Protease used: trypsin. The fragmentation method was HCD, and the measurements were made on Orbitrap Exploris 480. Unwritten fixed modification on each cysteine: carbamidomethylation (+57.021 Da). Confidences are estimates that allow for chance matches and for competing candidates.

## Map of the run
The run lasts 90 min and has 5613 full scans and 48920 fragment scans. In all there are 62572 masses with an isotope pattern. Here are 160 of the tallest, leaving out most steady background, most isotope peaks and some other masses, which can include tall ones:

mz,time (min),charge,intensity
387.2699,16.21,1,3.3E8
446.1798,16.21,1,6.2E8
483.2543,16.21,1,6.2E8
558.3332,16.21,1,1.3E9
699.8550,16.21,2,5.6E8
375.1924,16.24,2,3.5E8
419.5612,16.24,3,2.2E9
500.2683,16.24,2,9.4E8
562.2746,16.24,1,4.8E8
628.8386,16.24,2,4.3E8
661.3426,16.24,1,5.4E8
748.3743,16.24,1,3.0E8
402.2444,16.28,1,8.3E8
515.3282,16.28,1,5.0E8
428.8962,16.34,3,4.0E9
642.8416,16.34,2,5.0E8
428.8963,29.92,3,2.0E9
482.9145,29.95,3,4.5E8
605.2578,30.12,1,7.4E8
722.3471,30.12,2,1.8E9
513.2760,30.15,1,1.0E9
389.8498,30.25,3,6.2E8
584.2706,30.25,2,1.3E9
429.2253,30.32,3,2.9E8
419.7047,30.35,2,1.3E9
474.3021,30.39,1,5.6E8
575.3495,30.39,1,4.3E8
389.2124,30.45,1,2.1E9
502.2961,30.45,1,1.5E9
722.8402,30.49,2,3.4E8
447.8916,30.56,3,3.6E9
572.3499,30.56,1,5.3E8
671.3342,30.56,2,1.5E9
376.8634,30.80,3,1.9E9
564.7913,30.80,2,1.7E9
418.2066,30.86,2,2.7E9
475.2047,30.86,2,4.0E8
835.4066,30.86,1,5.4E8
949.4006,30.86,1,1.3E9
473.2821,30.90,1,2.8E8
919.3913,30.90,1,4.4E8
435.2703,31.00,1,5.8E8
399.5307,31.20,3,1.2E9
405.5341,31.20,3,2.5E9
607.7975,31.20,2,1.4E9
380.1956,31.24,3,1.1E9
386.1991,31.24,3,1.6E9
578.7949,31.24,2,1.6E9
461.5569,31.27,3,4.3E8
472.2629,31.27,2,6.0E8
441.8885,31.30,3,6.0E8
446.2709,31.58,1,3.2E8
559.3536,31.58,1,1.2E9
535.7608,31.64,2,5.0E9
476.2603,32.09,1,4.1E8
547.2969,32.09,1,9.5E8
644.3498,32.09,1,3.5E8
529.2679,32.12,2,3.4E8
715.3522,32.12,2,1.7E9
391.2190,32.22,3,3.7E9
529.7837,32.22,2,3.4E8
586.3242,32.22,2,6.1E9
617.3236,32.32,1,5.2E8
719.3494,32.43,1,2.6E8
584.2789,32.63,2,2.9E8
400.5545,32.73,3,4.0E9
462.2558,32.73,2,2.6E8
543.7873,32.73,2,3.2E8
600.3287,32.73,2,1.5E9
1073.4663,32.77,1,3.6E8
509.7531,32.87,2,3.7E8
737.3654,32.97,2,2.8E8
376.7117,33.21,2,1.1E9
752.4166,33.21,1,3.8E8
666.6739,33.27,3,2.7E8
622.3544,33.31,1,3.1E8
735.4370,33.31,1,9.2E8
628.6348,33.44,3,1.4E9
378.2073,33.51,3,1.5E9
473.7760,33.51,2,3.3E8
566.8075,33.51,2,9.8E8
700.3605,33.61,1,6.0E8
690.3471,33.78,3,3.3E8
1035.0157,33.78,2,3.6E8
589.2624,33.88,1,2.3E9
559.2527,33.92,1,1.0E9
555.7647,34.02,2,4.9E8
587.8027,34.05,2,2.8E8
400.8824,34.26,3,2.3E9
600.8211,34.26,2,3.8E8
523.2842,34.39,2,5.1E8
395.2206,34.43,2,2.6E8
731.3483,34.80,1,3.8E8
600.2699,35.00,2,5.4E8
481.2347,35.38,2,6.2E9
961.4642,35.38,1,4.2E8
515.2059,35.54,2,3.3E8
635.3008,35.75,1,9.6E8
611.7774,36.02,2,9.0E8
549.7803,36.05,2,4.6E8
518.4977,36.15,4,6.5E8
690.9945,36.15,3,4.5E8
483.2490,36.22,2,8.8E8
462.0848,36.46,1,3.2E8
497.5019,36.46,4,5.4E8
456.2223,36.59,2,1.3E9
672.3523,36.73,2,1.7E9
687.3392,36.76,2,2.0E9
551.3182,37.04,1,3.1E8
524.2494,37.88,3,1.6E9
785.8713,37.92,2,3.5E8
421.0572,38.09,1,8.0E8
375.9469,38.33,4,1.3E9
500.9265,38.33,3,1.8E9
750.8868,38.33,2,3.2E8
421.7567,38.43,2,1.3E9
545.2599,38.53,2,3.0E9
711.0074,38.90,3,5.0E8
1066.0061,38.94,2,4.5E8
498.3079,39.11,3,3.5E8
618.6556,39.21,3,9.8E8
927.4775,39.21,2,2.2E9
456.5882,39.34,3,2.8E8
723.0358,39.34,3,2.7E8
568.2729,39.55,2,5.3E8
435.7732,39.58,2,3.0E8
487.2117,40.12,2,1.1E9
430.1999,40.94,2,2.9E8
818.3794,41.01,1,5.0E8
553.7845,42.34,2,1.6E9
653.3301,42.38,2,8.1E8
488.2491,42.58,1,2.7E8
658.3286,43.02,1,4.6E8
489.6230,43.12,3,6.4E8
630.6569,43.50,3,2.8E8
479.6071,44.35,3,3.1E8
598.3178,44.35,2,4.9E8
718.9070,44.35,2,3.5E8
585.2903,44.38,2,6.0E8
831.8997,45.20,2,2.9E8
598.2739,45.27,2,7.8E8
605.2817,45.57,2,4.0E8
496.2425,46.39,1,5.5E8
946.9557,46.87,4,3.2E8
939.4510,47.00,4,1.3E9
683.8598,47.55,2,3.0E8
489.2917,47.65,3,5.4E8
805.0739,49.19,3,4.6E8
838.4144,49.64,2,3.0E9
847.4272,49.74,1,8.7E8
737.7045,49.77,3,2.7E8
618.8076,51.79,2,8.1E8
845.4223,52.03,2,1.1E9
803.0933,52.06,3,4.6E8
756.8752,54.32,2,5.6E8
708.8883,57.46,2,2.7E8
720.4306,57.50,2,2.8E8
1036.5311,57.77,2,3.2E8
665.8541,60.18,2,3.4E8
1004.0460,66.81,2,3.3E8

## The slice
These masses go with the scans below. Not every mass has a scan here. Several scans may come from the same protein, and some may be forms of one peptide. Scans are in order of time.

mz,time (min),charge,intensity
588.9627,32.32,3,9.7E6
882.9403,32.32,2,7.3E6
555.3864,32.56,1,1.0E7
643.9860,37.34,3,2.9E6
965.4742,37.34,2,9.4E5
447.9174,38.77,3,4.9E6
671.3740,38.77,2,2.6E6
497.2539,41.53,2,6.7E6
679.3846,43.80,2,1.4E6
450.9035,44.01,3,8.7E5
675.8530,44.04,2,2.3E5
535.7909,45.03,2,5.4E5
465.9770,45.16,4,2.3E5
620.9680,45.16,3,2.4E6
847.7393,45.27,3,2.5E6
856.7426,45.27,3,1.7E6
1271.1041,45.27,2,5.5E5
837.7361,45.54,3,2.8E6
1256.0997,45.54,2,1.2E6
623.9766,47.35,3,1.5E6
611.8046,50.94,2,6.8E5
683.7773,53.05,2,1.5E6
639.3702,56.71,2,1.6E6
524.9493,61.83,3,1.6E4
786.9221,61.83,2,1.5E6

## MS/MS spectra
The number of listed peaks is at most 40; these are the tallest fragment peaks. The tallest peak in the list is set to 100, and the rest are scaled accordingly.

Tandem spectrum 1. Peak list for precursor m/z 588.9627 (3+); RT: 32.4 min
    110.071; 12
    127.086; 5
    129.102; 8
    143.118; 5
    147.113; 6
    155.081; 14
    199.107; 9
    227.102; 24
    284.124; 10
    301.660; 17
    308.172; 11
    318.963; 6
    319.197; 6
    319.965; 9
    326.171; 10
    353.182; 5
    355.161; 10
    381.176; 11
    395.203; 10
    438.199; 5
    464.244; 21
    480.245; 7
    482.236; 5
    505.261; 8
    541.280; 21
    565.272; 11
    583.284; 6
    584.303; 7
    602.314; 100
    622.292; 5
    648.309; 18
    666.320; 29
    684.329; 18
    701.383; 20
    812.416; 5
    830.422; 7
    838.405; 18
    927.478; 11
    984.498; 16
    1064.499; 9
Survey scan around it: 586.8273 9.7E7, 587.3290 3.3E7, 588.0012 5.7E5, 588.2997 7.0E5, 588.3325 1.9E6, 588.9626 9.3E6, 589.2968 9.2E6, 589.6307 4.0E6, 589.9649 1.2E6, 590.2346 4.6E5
Match: AVHSSTTPGPEVPGEATK
Estimated probability: 0.99
Other possibilities: n/a
Identified fragments:
mz,ion
602.314,y6
666.320,b7-H2O
227.102,int PE
464.244,y9²⁺
541.280,y11²⁺
701.383,y7
684.329,b7
838.405,b9
301.660,y6²⁺
984.498,y10
155.081,int PG
110.071,Imm-H
308.172,b3
927.478,y9
381.176,int PGPE
565.272,b6-H2O
284.124,int GPE
326.171,int PEV
395.203,b4
355.161,int PGEA
199.107,int TP
1064.499,b11
129.102,y1-H2O
505.261,y5
830.422,y8
584.303,y6-H2O
480.245,int PGPEV
147.113,y1
319.197,y3
583.284,b6
353.182,int TPGP
812.416,y8-H2O
482.236,b5
127.086,int PG-CO
143.118,a2

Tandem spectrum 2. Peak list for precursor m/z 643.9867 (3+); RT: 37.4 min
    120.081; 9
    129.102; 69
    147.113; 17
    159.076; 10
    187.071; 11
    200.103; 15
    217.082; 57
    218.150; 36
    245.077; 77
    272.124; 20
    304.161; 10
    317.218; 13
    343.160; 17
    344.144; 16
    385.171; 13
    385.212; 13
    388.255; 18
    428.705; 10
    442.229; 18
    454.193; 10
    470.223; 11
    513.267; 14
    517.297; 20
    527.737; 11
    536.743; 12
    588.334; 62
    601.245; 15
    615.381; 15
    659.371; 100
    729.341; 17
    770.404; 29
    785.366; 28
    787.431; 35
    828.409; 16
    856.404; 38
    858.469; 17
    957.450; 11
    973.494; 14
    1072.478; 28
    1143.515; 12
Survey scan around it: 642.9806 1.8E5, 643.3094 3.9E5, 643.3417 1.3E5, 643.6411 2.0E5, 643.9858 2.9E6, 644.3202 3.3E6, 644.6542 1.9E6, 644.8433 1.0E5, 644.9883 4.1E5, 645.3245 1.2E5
Match: DEVKPSEATDAQAAEAVAK
Estimated probability: 0.99
Other possibilities: n/a
Identified fragments:
mz,ion
659.371,y7
245.077,b2
129.102,y1-H2O
588.334,y6
217.082,a2
856.404,b8
218.150,y2
787.431,y8
770.404,y8-NH3
785.366,b7
1072.478,b10
272.124,int AAE
517.297,y5
388.255,y4
442.229,int KPSE
858.469,y9
147.113,y1
343.160,int AAEA
828.409,a8
344.144,b3
200.103,int AQ
601.245,int PSEATD
973.494,y10
317.218,y3
385.212,y8-H2O²⁺
385.171,int PSEA
536.743,b10²⁺
1143.515,b11
470.223,b9-H2O²⁺
527.737,b10-H2O²⁺
957.450,b9
187.071,int DA
159.076,int DA-CO
428.705,b8²⁺

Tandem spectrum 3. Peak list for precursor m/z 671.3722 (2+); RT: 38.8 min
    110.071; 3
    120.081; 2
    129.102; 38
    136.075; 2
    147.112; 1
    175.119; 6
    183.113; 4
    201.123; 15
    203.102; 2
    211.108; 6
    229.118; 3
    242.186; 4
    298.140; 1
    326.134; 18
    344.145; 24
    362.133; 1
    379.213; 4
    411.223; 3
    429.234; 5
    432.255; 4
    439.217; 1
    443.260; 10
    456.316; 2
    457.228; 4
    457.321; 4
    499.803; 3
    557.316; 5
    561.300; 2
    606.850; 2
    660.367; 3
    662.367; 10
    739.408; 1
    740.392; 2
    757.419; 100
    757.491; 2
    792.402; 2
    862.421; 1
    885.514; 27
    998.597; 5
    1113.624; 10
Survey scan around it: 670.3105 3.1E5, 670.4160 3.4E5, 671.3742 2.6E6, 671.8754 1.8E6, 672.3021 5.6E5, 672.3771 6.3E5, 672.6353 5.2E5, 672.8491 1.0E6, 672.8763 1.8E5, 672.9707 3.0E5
Match: EVDIKPVESVAR
Estimated probability: 0.99
Other possibilities: n/a
Identified fragments:
mz,ion
757.419,y7
885.514,y8
344.145,b3
326.134,b3-H2O
201.123,a2
443.260,y8²⁺
662.367,parent-H2O²⁺
1113.624,y10
211.108,b2-H2O
175.119,y1
557.316,y10²⁺
429.234,a4
998.597,y9
242.186,int IK
379.213,y7²⁺
432.255,y4
457.228,b4
229.118,b2
499.803,y9²⁺
660.367,y6
606.850,y11²⁺
561.300,y5
740.392,y7-NH3
739.408,y7-H2O
439.217,b4-H2O

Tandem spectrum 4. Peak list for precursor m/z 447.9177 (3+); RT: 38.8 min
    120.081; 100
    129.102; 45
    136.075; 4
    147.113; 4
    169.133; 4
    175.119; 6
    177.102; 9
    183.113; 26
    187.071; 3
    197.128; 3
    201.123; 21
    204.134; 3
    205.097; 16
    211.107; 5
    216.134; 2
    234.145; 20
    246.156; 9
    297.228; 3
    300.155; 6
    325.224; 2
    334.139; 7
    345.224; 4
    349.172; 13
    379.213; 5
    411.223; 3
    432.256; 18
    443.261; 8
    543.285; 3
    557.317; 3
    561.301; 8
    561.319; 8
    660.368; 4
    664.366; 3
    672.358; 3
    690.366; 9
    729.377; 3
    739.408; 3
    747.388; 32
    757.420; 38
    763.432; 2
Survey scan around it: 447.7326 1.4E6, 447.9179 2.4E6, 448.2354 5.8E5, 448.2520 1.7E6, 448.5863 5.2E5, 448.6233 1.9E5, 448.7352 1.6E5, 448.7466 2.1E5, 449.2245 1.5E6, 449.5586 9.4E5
The same neutral mass as scan 3, in a different charge state and at about the same time. Shared peaks include scan 3's y1, y4, y5, y6, y7, y7²⁺, y8²⁺ and y10²⁺.
Match: EVDIKPVESVAR
Estimated probability: 0.99
Other possibilities: n/a
Identified fragments:
mz,ion
757.420,y7
201.123,a2
432.256,y4
246.156,y2
561.301,y5
443.261,y8²⁺
175.119,y1
379.213,y7²⁺
211.107,b2-H2O
660.368,y6
345.224,y3
664.366,b6-H2O
557.317,y10²⁺
543.285,y5-H2O
739.408,y7-H2O
763.432,b7-H2O
325.224,int KPV

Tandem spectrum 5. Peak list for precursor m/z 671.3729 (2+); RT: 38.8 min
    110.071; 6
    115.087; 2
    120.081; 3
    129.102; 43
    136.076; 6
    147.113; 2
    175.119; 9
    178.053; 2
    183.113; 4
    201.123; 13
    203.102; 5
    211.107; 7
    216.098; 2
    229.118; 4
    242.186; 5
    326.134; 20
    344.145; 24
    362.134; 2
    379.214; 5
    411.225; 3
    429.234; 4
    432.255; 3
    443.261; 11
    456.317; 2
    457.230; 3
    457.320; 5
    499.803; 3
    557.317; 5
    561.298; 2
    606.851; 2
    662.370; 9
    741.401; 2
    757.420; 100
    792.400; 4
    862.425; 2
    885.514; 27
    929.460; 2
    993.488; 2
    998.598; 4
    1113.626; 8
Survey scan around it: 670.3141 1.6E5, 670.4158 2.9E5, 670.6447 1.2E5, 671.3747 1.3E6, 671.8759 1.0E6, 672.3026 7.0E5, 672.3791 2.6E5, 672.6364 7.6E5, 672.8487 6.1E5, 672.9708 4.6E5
Same neutral mass as scan 4, in a different charge state and at about the same time. The peaks in common include that scan's y1, y4, y5, y7, y7²⁺, y8²⁺ and y10²⁺.
Match: EVDIKPVESVAR
Estimated probability: 0.99
Other possibilities: n/a
Identified fragments:
mz,ion
757.420,y7
885.514,y8
344.145,b3
326.134,b3-H2O
201.123,a2
443.261,y8²⁺
175.119,y1
662.370,parent-H2O²⁺
1113.626,y10
211.107,b2-H2O
242.186,int IK
379.214,y7²⁺
557.317,y10²⁺
998.598,y9
229.118,b2
429.234,a4
432.255,y4
499.803,y9²⁺
457.230,b4
561.298,y5
606.851,y11²⁺

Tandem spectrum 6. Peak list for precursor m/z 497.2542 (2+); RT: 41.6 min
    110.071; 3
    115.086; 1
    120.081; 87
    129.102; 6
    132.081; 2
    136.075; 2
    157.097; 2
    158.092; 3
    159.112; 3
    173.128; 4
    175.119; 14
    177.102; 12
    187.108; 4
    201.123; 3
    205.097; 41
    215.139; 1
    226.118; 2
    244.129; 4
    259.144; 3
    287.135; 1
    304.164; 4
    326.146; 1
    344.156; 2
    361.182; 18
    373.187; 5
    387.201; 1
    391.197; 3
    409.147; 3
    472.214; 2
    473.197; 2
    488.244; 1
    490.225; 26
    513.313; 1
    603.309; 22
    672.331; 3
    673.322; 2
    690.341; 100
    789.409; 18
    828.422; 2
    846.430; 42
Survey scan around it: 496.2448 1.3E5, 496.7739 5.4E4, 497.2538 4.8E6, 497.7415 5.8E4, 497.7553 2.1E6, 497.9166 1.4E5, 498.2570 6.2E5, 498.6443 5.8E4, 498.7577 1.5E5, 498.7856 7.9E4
Match: FGVSIEGER
Estimated probability: 0.99
Other possibilities: n/a
Identified fragments:
mz,ion
690.341,b7
120.081,Imm-F
846.430,y8
205.097,b2
490.225,y4
603.309,y5
361.182,y3
789.409,y7
175.119,y1
177.102,a2
129.102,int GV-CO
373.187,b4-H2O
304.164,b3
187.108,int VS
173.128,int SI-CO
244.129,int GVS
201.123,int SI
672.331,b7-H2O
159.112,int VS-CO
158.092,y1-NH3
391.197,b4
344.156,y3-NH3
472.214,y4-H2O
473.197,y4-NH3
828.422,y8-H2O
226.118,int GVS-H2O
157.097,int GV
488.244,parent-H2O²⁺
287.135,y2-NH3

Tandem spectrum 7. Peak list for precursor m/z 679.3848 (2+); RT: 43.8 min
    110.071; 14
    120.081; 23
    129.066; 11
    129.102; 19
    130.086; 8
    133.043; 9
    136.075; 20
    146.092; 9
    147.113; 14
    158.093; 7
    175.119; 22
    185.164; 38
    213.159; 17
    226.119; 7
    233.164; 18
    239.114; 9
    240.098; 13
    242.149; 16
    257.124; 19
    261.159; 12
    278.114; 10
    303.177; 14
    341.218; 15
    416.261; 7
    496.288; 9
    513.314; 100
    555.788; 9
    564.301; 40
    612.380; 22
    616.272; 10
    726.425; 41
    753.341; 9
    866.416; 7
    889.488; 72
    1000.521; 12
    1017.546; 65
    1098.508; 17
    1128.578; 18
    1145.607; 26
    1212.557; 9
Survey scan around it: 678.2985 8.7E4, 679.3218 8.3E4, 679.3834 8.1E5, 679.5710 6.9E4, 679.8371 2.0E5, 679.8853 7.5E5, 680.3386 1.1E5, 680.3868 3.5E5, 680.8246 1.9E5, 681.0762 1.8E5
Match: VLQQYNVPIGAR
Estimated probability: 0.99
Other possibilities: n/a
Identified fragments:
mz,ion
513.314,y5
889.488,y8
1017.546,y9
726.425,y7
185.164,a2
1145.607,y10
612.380,y6
175.119,y1
136.075,Imm-Y
257.124,int QQ
1128.578,y10-NH3
213.159,b2
242.149,int LQ
341.218,b3
303.177,y3
1000.521,y9-NH3
129.066,int GA
278.114,int YN
496.288,y5-NH3
158.093,y1-NH3
416.261,y4

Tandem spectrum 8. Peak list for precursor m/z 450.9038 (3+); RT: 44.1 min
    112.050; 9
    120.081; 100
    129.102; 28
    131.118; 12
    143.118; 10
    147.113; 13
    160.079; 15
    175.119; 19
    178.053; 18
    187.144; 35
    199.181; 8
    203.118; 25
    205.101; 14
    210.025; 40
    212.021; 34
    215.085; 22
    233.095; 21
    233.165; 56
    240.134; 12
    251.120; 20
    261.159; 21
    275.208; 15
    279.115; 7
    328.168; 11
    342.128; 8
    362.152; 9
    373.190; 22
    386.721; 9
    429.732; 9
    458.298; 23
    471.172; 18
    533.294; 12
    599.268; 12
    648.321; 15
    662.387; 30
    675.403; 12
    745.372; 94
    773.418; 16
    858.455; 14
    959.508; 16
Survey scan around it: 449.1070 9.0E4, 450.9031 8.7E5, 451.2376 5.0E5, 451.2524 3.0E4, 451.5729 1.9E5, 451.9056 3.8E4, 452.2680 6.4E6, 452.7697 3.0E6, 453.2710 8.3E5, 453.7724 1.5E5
Match: LFMTLPDEEKK
Estimated probability: 0.99
Other possibilities: n/a
Identified fragments:
mz,ion
120.081,Imm-F
745.372,y6
233.165,a2
129.102,y1-H2O
373.190,y6²⁺
215.085,int MT-H2O
261.159,b2
233.095,int MT
251.120,int FM-CO
471.172,int PDEE
959.508,y8
648.321,y5
275.208,y2
858.455,y7
205.101,int MT-CO
147.113,y1
533.294,y4
599.268,int PDEEK
429.732,y7²⁺
342.128,int PDE
279.115,int FM

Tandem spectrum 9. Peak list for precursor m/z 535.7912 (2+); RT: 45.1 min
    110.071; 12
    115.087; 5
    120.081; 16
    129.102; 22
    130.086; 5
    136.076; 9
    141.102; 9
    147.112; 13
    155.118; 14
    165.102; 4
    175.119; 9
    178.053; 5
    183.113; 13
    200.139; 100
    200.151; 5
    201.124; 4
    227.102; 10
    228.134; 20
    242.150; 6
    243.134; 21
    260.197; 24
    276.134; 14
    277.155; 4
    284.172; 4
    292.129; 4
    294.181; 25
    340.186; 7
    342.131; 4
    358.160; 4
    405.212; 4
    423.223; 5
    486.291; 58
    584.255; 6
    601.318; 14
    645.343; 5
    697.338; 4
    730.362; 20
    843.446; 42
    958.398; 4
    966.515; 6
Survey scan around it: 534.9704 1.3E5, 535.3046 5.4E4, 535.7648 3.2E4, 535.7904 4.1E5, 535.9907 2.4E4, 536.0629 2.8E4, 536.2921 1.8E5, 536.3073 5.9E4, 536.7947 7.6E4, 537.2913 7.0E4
Match: NILEDPELK
Estimated probability: 0.99
Other possibilities: n/a
Identified fragments:
mz,ion
200.139,a2
486.291,y4
843.446,y7
260.197,y2
129.102,y1-H2O
243.134,int LE
228.134,b2
730.362,y6
601.318,y5
147.112,y1
227.102,int PE
340.186,int PEL
130.086,y1-NH3
358.160,int LED
342.131,int EDP

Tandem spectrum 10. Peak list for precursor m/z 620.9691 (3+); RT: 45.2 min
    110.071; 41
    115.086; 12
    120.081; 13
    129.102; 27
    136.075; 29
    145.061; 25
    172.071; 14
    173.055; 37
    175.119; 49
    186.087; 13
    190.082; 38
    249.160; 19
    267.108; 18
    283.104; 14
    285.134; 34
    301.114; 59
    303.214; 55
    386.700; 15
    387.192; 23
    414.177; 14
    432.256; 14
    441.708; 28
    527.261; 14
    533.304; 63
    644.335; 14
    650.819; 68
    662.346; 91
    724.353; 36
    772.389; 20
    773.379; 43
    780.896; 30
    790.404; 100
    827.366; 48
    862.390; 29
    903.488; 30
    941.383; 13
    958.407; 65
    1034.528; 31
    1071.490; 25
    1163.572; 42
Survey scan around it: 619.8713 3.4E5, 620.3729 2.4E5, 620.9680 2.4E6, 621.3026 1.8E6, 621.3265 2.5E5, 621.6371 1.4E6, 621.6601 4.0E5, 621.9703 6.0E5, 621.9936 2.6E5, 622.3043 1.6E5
Match: DGQLFHEMIQETEKR
Estimated probability: 0.99
Other possibilities: n/a
Identified fragments:
mz,ion
790.404,y6
662.346,y5
650.819,y10²⁺
958.407,b8
533.304,y4
301.114,b3
303.214,y2
175.119,y1
827.366,b7
773.379,y6-NH3
1163.572,y9
110.071,Imm-H
173.055,b2
724.353,y11²⁺
285.134,int FH
1034.528,y8
903.488,y7
780.896,y12²⁺
145.061,a2
1071.490,b9
387.192,y6-NH3²⁺
772.389,y6-H2O
267.108,int HE
386.700,y6-H2O²⁺
432.256,y3
644.335,y5-H2O
283.104,b3-H2O
527.261,int LFHE
414.177,int FHE
120.081,Imm-F
941.383,b8-NH3
186.087,int GQ

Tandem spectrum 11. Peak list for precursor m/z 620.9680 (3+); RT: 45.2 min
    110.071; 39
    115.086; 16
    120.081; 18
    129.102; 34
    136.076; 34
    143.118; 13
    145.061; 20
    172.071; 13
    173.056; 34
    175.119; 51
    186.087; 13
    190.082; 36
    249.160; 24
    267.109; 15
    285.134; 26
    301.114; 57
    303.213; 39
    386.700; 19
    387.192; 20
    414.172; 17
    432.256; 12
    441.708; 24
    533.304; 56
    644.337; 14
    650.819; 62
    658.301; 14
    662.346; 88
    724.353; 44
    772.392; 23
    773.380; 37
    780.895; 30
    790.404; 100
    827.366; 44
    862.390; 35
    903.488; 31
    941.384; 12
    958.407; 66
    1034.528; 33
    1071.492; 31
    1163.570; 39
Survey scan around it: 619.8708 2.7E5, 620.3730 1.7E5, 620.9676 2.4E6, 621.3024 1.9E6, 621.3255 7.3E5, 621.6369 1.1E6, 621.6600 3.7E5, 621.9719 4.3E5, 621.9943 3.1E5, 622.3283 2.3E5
Same precursor as scan 10 and at about the same time. Recurring here: that scan's y5, y6, y7, y8, y9, y10²⁺, y11²⁺ and y12²⁺.
Match: DGQLFHEMIQETEKR
Estimated probability: 0.99
Other possibilities: n/a
Identified fragments:
mz,ion
790.404,y6
662.346,y5
958.407,b8
650.819,y10²⁺
301.114,b3
533.304,y4
175.119,y1
724.353,y11²⁺
827.366,b7
303.213,y2
1163.570,y9
110.071,Imm-H
773.380,y6-NH3
173.056,b2
1034.528,y8
1071.492,b9
903.488,y7
780.895,y12²⁺
285.134,int FH
772.392,y6-H2O
387.192,y6-NH3²⁺
145.061,a2
386.700,y6-H2O²⁺
120.081,Imm-F
267.109,int HE
644.337,y5-H2O
186.087,int GQ
432.256,y3
941.384,b8-NH3

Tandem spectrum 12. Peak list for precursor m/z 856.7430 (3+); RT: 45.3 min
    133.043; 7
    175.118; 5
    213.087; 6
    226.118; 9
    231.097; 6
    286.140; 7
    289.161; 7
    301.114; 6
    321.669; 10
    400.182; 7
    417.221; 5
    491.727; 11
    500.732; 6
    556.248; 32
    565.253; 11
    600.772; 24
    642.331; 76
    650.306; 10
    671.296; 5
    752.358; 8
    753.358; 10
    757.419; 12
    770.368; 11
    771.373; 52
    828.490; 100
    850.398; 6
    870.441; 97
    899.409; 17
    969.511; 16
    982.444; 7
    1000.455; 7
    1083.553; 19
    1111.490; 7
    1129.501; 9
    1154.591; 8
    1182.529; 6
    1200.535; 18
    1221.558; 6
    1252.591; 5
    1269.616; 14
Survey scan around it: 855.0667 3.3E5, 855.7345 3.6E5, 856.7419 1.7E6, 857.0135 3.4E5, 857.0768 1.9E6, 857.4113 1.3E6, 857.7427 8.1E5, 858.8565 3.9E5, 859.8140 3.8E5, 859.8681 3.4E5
Match: NPQTETVETEAVDANVVEPQQGGR
Estimated probability: 0.80
Other possibilities: PNQTETVETEAVDANVVEPQQGGR, 0.15
Two adjacent residues could be the other way round.
Identified fragments, assuming the first:
mz,ion
870.441,y8
642.331,y6
771.373,y7
1083.553,y10
1200.535,b11
899.409,b8
969.511,y9
1269.616,y12
770.368,b7
321.669,y6²⁺
753.358,y7-H2O
226.118,int PQ
1129.501,b10
752.358,b7-H2O
1154.591,y11
400.182,int VDAN
1000.455,b9
982.444,b9-H2O
286.140,int AVD
289.161,y3
1111.490,b10-H2O
301.114,int DAN
231.097,int TE
213.087,int TE-H2O
1182.529,b11-H2O
417.221,y4
175.118,y1
671.296,b6
1252.591,y12-NH3

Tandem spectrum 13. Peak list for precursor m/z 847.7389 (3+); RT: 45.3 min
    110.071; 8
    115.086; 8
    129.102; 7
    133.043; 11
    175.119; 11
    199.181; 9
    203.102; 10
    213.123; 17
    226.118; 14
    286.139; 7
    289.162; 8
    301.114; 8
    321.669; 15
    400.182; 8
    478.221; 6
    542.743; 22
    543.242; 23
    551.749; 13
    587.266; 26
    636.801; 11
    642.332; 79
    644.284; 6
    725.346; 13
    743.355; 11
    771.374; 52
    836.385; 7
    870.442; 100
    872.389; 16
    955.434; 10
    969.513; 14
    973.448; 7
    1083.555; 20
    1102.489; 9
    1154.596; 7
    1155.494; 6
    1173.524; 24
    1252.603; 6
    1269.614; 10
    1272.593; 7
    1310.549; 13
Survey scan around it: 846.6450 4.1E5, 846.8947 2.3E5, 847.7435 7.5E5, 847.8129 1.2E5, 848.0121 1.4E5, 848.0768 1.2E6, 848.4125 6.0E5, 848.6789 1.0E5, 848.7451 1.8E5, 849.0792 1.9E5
Match: SPQTETVETEAVDANVVEPQQGGR
Estimated probability: 0.95
Other possibilities: PSQTETVETEAVDANVVEPQQGGR, 0.05
Two adjacent residues could be the other way round.
Identified fragments, assuming the first:
mz,ion
870.442,y8
642.332,y6
771.374,y7
1173.524,b11
543.242,b5
1083.555,y10
321.669,y6²⁺
226.118,int PQ
969.513,y9
725.346,b7-H2O
175.119,y1
743.355,b7
1269.614,y12
955.434,b9-H2O
1102.489,b10
400.182,int VDAN
301.114,int DAN
289.162,y3
973.448,b9
286.139,int AVD
1272.593,b12
1154.596,y11
644.284,b6

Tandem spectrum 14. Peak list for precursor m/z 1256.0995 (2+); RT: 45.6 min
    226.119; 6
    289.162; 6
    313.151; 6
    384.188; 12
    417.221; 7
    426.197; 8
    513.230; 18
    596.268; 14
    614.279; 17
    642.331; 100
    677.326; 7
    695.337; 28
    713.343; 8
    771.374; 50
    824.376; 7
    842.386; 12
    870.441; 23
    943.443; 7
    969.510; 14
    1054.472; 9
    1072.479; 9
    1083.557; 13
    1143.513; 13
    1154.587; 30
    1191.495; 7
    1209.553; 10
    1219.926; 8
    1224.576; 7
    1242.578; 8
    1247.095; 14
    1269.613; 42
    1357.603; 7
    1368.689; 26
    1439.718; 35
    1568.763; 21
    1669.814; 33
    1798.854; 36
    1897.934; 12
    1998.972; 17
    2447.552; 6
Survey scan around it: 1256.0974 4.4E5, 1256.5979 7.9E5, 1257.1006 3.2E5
Match: SPQAETVETEAVDANVVEPQQGGR
Estimated probability: 0.99
Other possibilities: n/a
Identified fragments:
mz,ion
642.331,y6
771.374,y7
1269.613,y12
1798.854,y17
1439.718,y14
1669.814,y16
1154.587,y11
695.337,b7-H2O
1368.689,y13
870.441,y8
1568.763,y15
513.230,b5
614.279,b6
1998.972,y19
596.268,b6-H2O
969.510,y9
1247.095,parent-H2O²⁺
1083.557,y10
1143.513,b11
842.386,b8
384.188,b4
1897.934,y18
1072.479,b10
1054.472,b10-H2O
713.343,b7
1242.578,b12
426.197,int PQAE
943.443,b9
417.221,y4
1357.603,b13
1224.576,b12-H2O
824.376,b8-H2O
313.151,b3
226.119,int PQ
289.162,y3

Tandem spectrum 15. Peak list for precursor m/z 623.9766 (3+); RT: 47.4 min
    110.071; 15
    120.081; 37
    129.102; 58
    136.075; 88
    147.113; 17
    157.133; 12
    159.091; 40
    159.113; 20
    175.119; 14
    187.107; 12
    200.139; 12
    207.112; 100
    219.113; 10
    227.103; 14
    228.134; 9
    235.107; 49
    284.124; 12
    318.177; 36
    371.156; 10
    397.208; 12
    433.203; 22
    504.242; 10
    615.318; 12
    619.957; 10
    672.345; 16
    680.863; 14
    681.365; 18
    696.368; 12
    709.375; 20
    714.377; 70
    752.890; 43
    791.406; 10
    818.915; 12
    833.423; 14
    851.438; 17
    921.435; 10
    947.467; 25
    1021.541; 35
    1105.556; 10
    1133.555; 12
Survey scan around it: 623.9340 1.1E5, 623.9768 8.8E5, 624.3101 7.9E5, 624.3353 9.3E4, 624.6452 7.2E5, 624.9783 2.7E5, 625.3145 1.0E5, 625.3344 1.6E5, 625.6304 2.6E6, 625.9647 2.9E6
Match: AYMSGPELGIHPLAN[+0.9840]GGGK
Estimated probability: 0.99
Other possibilities: n/a
Identified fragments:
mz,ion
207.112,a2
136.075,Imm-Y
714.377,y8
129.102,y1-H2O
235.107,b2
752.890,y16²⁺
318.177,y4
1021.541,y11
433.203,y5
709.375,y15²⁺
681.365,y14²⁺ isotope
147.113,y1
851.438,y9
672.345,y14-NH3²⁺
110.071,Imm-H
680.863,y14²⁺
227.103,int PE
284.124,int GPE
397.208,int GPEL
187.107,y2-NH3
504.242,y6
371.156,int SGPE

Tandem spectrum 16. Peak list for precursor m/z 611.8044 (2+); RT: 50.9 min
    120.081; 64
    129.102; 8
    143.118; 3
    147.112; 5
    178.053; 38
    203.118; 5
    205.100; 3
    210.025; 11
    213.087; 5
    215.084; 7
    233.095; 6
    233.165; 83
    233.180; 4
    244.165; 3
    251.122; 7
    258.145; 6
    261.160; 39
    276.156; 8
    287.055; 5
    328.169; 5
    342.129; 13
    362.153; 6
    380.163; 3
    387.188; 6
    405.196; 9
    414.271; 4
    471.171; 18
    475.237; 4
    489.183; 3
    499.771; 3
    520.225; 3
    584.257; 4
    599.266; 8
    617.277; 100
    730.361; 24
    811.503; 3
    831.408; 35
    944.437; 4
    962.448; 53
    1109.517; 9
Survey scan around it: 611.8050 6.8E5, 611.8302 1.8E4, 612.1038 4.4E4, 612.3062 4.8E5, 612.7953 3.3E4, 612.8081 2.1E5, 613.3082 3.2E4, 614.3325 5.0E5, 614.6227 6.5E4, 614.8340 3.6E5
Compared with scan 8, this peptide measures about 128.10 Da lighter. Shared peaks include that scan's b2 and y1. Shifted by that mass: that scan's y4 to 405.196 (y3 here), y5 to 520.225 (y4 here), y6 to 617.277 (y5 here), y7 to 730.361 (y6 here), y8 to 831.408 (y7 here).
Match: LFMTLPDEEK
Estimated probability: 0.99
Other possibilities: n/a
Identified fragments:
mz,ion
617.277,y5
233.165,a2
120.081,Imm-F
962.448,y8
261.160,b2
831.408,y7
730.361,y6
471.171,int PDEE
342.129,int PDE
1109.517,y9
405.196,y3
599.266,y5-H2O
276.156,y2
129.102,y1-H2O
215.084,int MT-H2O
362.153,int FMT-H2O
233.095,int MT
258.145,y2-H2O
387.188,y3-H2O
147.112,y1
213.087,int PD
475.237,b4-H2O
944.437,y8-H2O
380.163,int FMT
520.225,y4
205.100,int MT-CO

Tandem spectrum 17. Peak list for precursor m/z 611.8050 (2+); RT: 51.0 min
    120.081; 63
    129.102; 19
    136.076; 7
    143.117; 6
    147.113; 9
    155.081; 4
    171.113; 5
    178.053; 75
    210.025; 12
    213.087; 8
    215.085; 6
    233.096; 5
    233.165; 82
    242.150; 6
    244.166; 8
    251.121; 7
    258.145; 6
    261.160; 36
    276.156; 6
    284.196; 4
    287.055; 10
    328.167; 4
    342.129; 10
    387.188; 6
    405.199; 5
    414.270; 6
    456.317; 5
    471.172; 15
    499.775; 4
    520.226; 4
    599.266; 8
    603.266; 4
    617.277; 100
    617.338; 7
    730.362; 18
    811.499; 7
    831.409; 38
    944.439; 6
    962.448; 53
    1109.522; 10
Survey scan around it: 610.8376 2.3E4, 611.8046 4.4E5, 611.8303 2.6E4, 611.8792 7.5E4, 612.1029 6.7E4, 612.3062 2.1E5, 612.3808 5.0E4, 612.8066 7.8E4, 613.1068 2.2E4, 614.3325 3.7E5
The same precursor as scan 16 and at about the same time. Recurring here: scan 16's y2, y3, y4, y5, y6, y7, y8 and y9.
Match: LFMTLPDEEK
Estimated probability: 0.99
Other possibilities: n/a
Identified fragments:
mz,ion
617.277,y5
233.165,a2
120.081,Imm-F
962.448,y8
831.409,y7
261.160,b2
129.102,y1-H2O
730.362,y6
471.172,int PDEE
1109.522,y9
342.129,int PDE
147.113,y1
599.266,y5-H2O
213.087,int PD
276.156,y2
387.188,y3-H2O
944.439,y8-H2O
258.145,y2-H2O
215.085,int MT-H2O
405.199,y3
233.096,int MT
520.226,y4

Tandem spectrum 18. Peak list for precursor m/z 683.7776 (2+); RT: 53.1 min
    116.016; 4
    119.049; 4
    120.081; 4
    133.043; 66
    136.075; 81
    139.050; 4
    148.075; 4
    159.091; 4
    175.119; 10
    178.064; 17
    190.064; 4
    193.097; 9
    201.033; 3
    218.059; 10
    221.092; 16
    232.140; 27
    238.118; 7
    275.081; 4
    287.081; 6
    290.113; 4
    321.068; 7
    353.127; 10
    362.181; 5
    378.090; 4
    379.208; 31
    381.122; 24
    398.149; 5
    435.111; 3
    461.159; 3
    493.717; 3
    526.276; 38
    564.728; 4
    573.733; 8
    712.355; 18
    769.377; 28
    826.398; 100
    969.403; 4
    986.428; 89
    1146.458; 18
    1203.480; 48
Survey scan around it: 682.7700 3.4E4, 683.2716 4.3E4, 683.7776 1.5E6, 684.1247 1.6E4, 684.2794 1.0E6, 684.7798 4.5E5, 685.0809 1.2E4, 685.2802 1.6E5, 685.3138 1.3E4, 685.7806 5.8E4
Match: YGCCGGWFFGR
Estimated probability: 0.99
Other possibilities: n/a
Identified fragments:
mz,ion
826.398,y7
986.428,y8
136.075,Imm-Y
133.043,Imm-C(cam)
1203.480,y10
526.276,y4
379.208,y3
769.377,y6
232.140,y2
381.122,b3
1146.458,y9
712.355,y5
221.092,b2
175.119,y1
353.127,a3
218.059,int GC
193.097,a2
573.733,y9²⁺
321.068,int CC
362.181,y3-NH3
275.081,int CGG
190.064,int GC-CO
378.090,int GCC
969.403,y8-NH3
159.091,Imm-W
120.081,Imm-F
435.111,int GCCG
461.159,int CGGW
493.717,y8²⁺

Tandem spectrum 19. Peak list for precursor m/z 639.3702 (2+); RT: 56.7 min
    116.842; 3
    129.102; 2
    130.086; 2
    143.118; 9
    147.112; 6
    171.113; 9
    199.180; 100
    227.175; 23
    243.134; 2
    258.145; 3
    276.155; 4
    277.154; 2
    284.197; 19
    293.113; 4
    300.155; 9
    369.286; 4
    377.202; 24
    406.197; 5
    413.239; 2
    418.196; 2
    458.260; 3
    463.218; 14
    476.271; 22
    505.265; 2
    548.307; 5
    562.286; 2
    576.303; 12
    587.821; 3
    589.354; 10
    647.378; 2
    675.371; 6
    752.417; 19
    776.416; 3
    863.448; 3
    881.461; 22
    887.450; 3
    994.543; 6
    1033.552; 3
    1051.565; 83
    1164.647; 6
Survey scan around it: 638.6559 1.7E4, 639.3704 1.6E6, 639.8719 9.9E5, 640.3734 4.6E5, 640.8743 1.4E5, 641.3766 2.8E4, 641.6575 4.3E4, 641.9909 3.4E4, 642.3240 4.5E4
Match: LIGLEYIVTEK
Estimated probability: 0.99
Other possibilities: n/a
Identified fragments:
mz,ion
199.180,a2
1051.565,y9
377.202,y3
227.175,b2
476.271,y4
881.461,y7
284.197,b3
752.417,y6
463.218,int GLEY
589.354,y5
171.113,int IG
300.155,int GLE
143.118,int IG-CO
994.543,y8
147.112,y1
1164.647,y10
406.197,int LEY
293.113,int EY
276.155,y2
1033.552,y9-H2O
863.448,y7-H2O
258.145,y2-H2O
458.260,y4-H2O
129.102,y1-H2O
413.239,int IGLE
243.134,int LE
277.154,int YI
505.265,int EYIV
130.086,y1-NH3

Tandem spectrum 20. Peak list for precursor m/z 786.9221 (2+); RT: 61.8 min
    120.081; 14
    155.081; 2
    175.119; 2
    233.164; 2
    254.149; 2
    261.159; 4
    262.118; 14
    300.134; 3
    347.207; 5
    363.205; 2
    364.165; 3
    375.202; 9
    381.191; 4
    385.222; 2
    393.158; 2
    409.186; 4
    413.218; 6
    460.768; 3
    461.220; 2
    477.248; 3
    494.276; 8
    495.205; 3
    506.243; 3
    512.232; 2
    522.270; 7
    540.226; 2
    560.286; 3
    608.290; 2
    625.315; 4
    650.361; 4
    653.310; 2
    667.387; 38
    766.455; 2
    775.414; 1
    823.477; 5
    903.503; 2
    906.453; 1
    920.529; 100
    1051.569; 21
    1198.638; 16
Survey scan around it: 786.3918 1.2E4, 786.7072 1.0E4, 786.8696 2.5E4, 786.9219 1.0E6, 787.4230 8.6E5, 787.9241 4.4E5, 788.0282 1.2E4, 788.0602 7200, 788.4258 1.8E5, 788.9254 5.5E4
Match: GGFLFMPGVPGPIQR
Estimated probability: 0.99
Other possibilities: n/a
Identified fragments:
mz,ion
920.529,y9
667.387,y6
1051.569,y10
1198.638,y11
262.118,b3
120.081,Imm-F
375.202,b4
494.276,a5
522.270,b5
347.207,a4
823.477,y8
625.315,a6
650.361,y6-NH3
261.159,int FL
460.768,y9²⁺
233.164,int FL-CO
254.149,int PGV
903.503,y9-NH3
653.310,b6
175.119,y1
766.455,y7
155.081,int PG
906.453,b9

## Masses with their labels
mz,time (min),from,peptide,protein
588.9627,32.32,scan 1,AVHSSTTPGPEVPGEATK,hypothetical protein (A0A078JRP6)
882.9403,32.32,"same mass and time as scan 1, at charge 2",AVHSSTTPGPEVPGEATK,hypothetical protein (A0A078JRP6)
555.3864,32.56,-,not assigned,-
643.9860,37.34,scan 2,DEVKPSEATDAQAAEAVAK,Uncharacterized protein (A0ABQ8D7D0)
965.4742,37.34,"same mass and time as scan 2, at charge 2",DEVKPSEATDAQAAEAVAK,Uncharacterized protein (A0ABQ8D7D0)
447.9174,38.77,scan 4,EVDIKPVESVAR,hypothetical protein (A0A078JRP6)
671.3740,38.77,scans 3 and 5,EVDIKPVESVAR,hypothetical protein (A0A078JRP6)
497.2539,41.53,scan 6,FGVSIEGER,hypothetical protein (A0A078JRP6)
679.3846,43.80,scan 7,VLQQYNVPIGAR,Glutaredoxin domain-containing protein (A0ABQ8ESS3)
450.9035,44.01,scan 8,LFMTLPDEEKK,hypothetical protein (A0A078JRP6)
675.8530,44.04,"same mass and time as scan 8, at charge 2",LFMTLPDEEKK,hypothetical protein (A0A078JRP6)
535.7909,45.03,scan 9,NILEDPELK,Glutaredoxin domain-containing protein (A0ABQ8ESS3)
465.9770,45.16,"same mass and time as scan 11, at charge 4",DGQLFHEMIQETEKR,hypothetical protein (A0A078JRP6)
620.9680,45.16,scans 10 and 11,DGQLFHEMIQETEKR,hypothetical protein (A0A078JRP6)
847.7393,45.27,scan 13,SPQTETVETEAVDANVVEPQQGGR,a variant or close relative of Uncharacterized protein (A0ABQ8D7D0)
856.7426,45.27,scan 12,NPQTETVETEAVDANVVEPQQGGR (uncertain),"Uncharacterized protein (A0ABQ8D7D0), if the peptide is right"
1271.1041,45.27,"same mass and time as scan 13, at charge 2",SPQTETVETEAVDANVVEPQQGGR,a variant or close relative of Uncharacterized protein (A0ABQ8D7D0)
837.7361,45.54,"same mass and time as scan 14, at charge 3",SPQAETVETEAVDANVVEPQQGGR,Uncharacterized protein (A0ABQ8D7D0)
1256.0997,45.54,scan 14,SPQAETVETEAVDANVVEPQQGGR,Uncharacterized protein (A0ABQ8D7D0)
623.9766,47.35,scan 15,AYMSGPELGIHPLAN[+0.9840]GGGK,hypothetical protein (A0A078JRP6)
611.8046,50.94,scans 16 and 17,LFMTLPDEEK,hypothetical protein (A0A078JRP6)
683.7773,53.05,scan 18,YGCCGGWFFGR,Uncharacterized protein (A0ABQ8D7D0)
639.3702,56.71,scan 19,LIGLEYIVTEK,hypothetical protein (A0A078JRP6)
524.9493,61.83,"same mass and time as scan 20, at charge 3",GGFLFMPGVPGPIQR,hypothetical protein (A0A078JRP6)
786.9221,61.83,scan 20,GGFLFMPGVPGPIQR,hypothetical protein (A0A078JRP6)

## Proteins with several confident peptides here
- Scans 1, 3, 4, 5, 6, 8, 10, 11, 15, 16, 17, 19 and 20: 9 peptides of hypothetical protein (BnaA04g28940D, A0A078JRP6). These scans cover residues 4-21, 89-110, 121-135, 174-197, 201-219 and 227-238 of its 241 residues.
- Scans 2, 13, 14 and 18: 4 peptides of Uncharacterized protein (HID58_016924, A0ABQ8D7D0) or of its close relatives. Scan 12 may belong here too.
- Scans 7 and 9: 2 peptides of Glutaredoxin domain-containing protein (HID58_003278, A0ABQ8ESS3). These scans cover residues 113-133 of its 184 residues.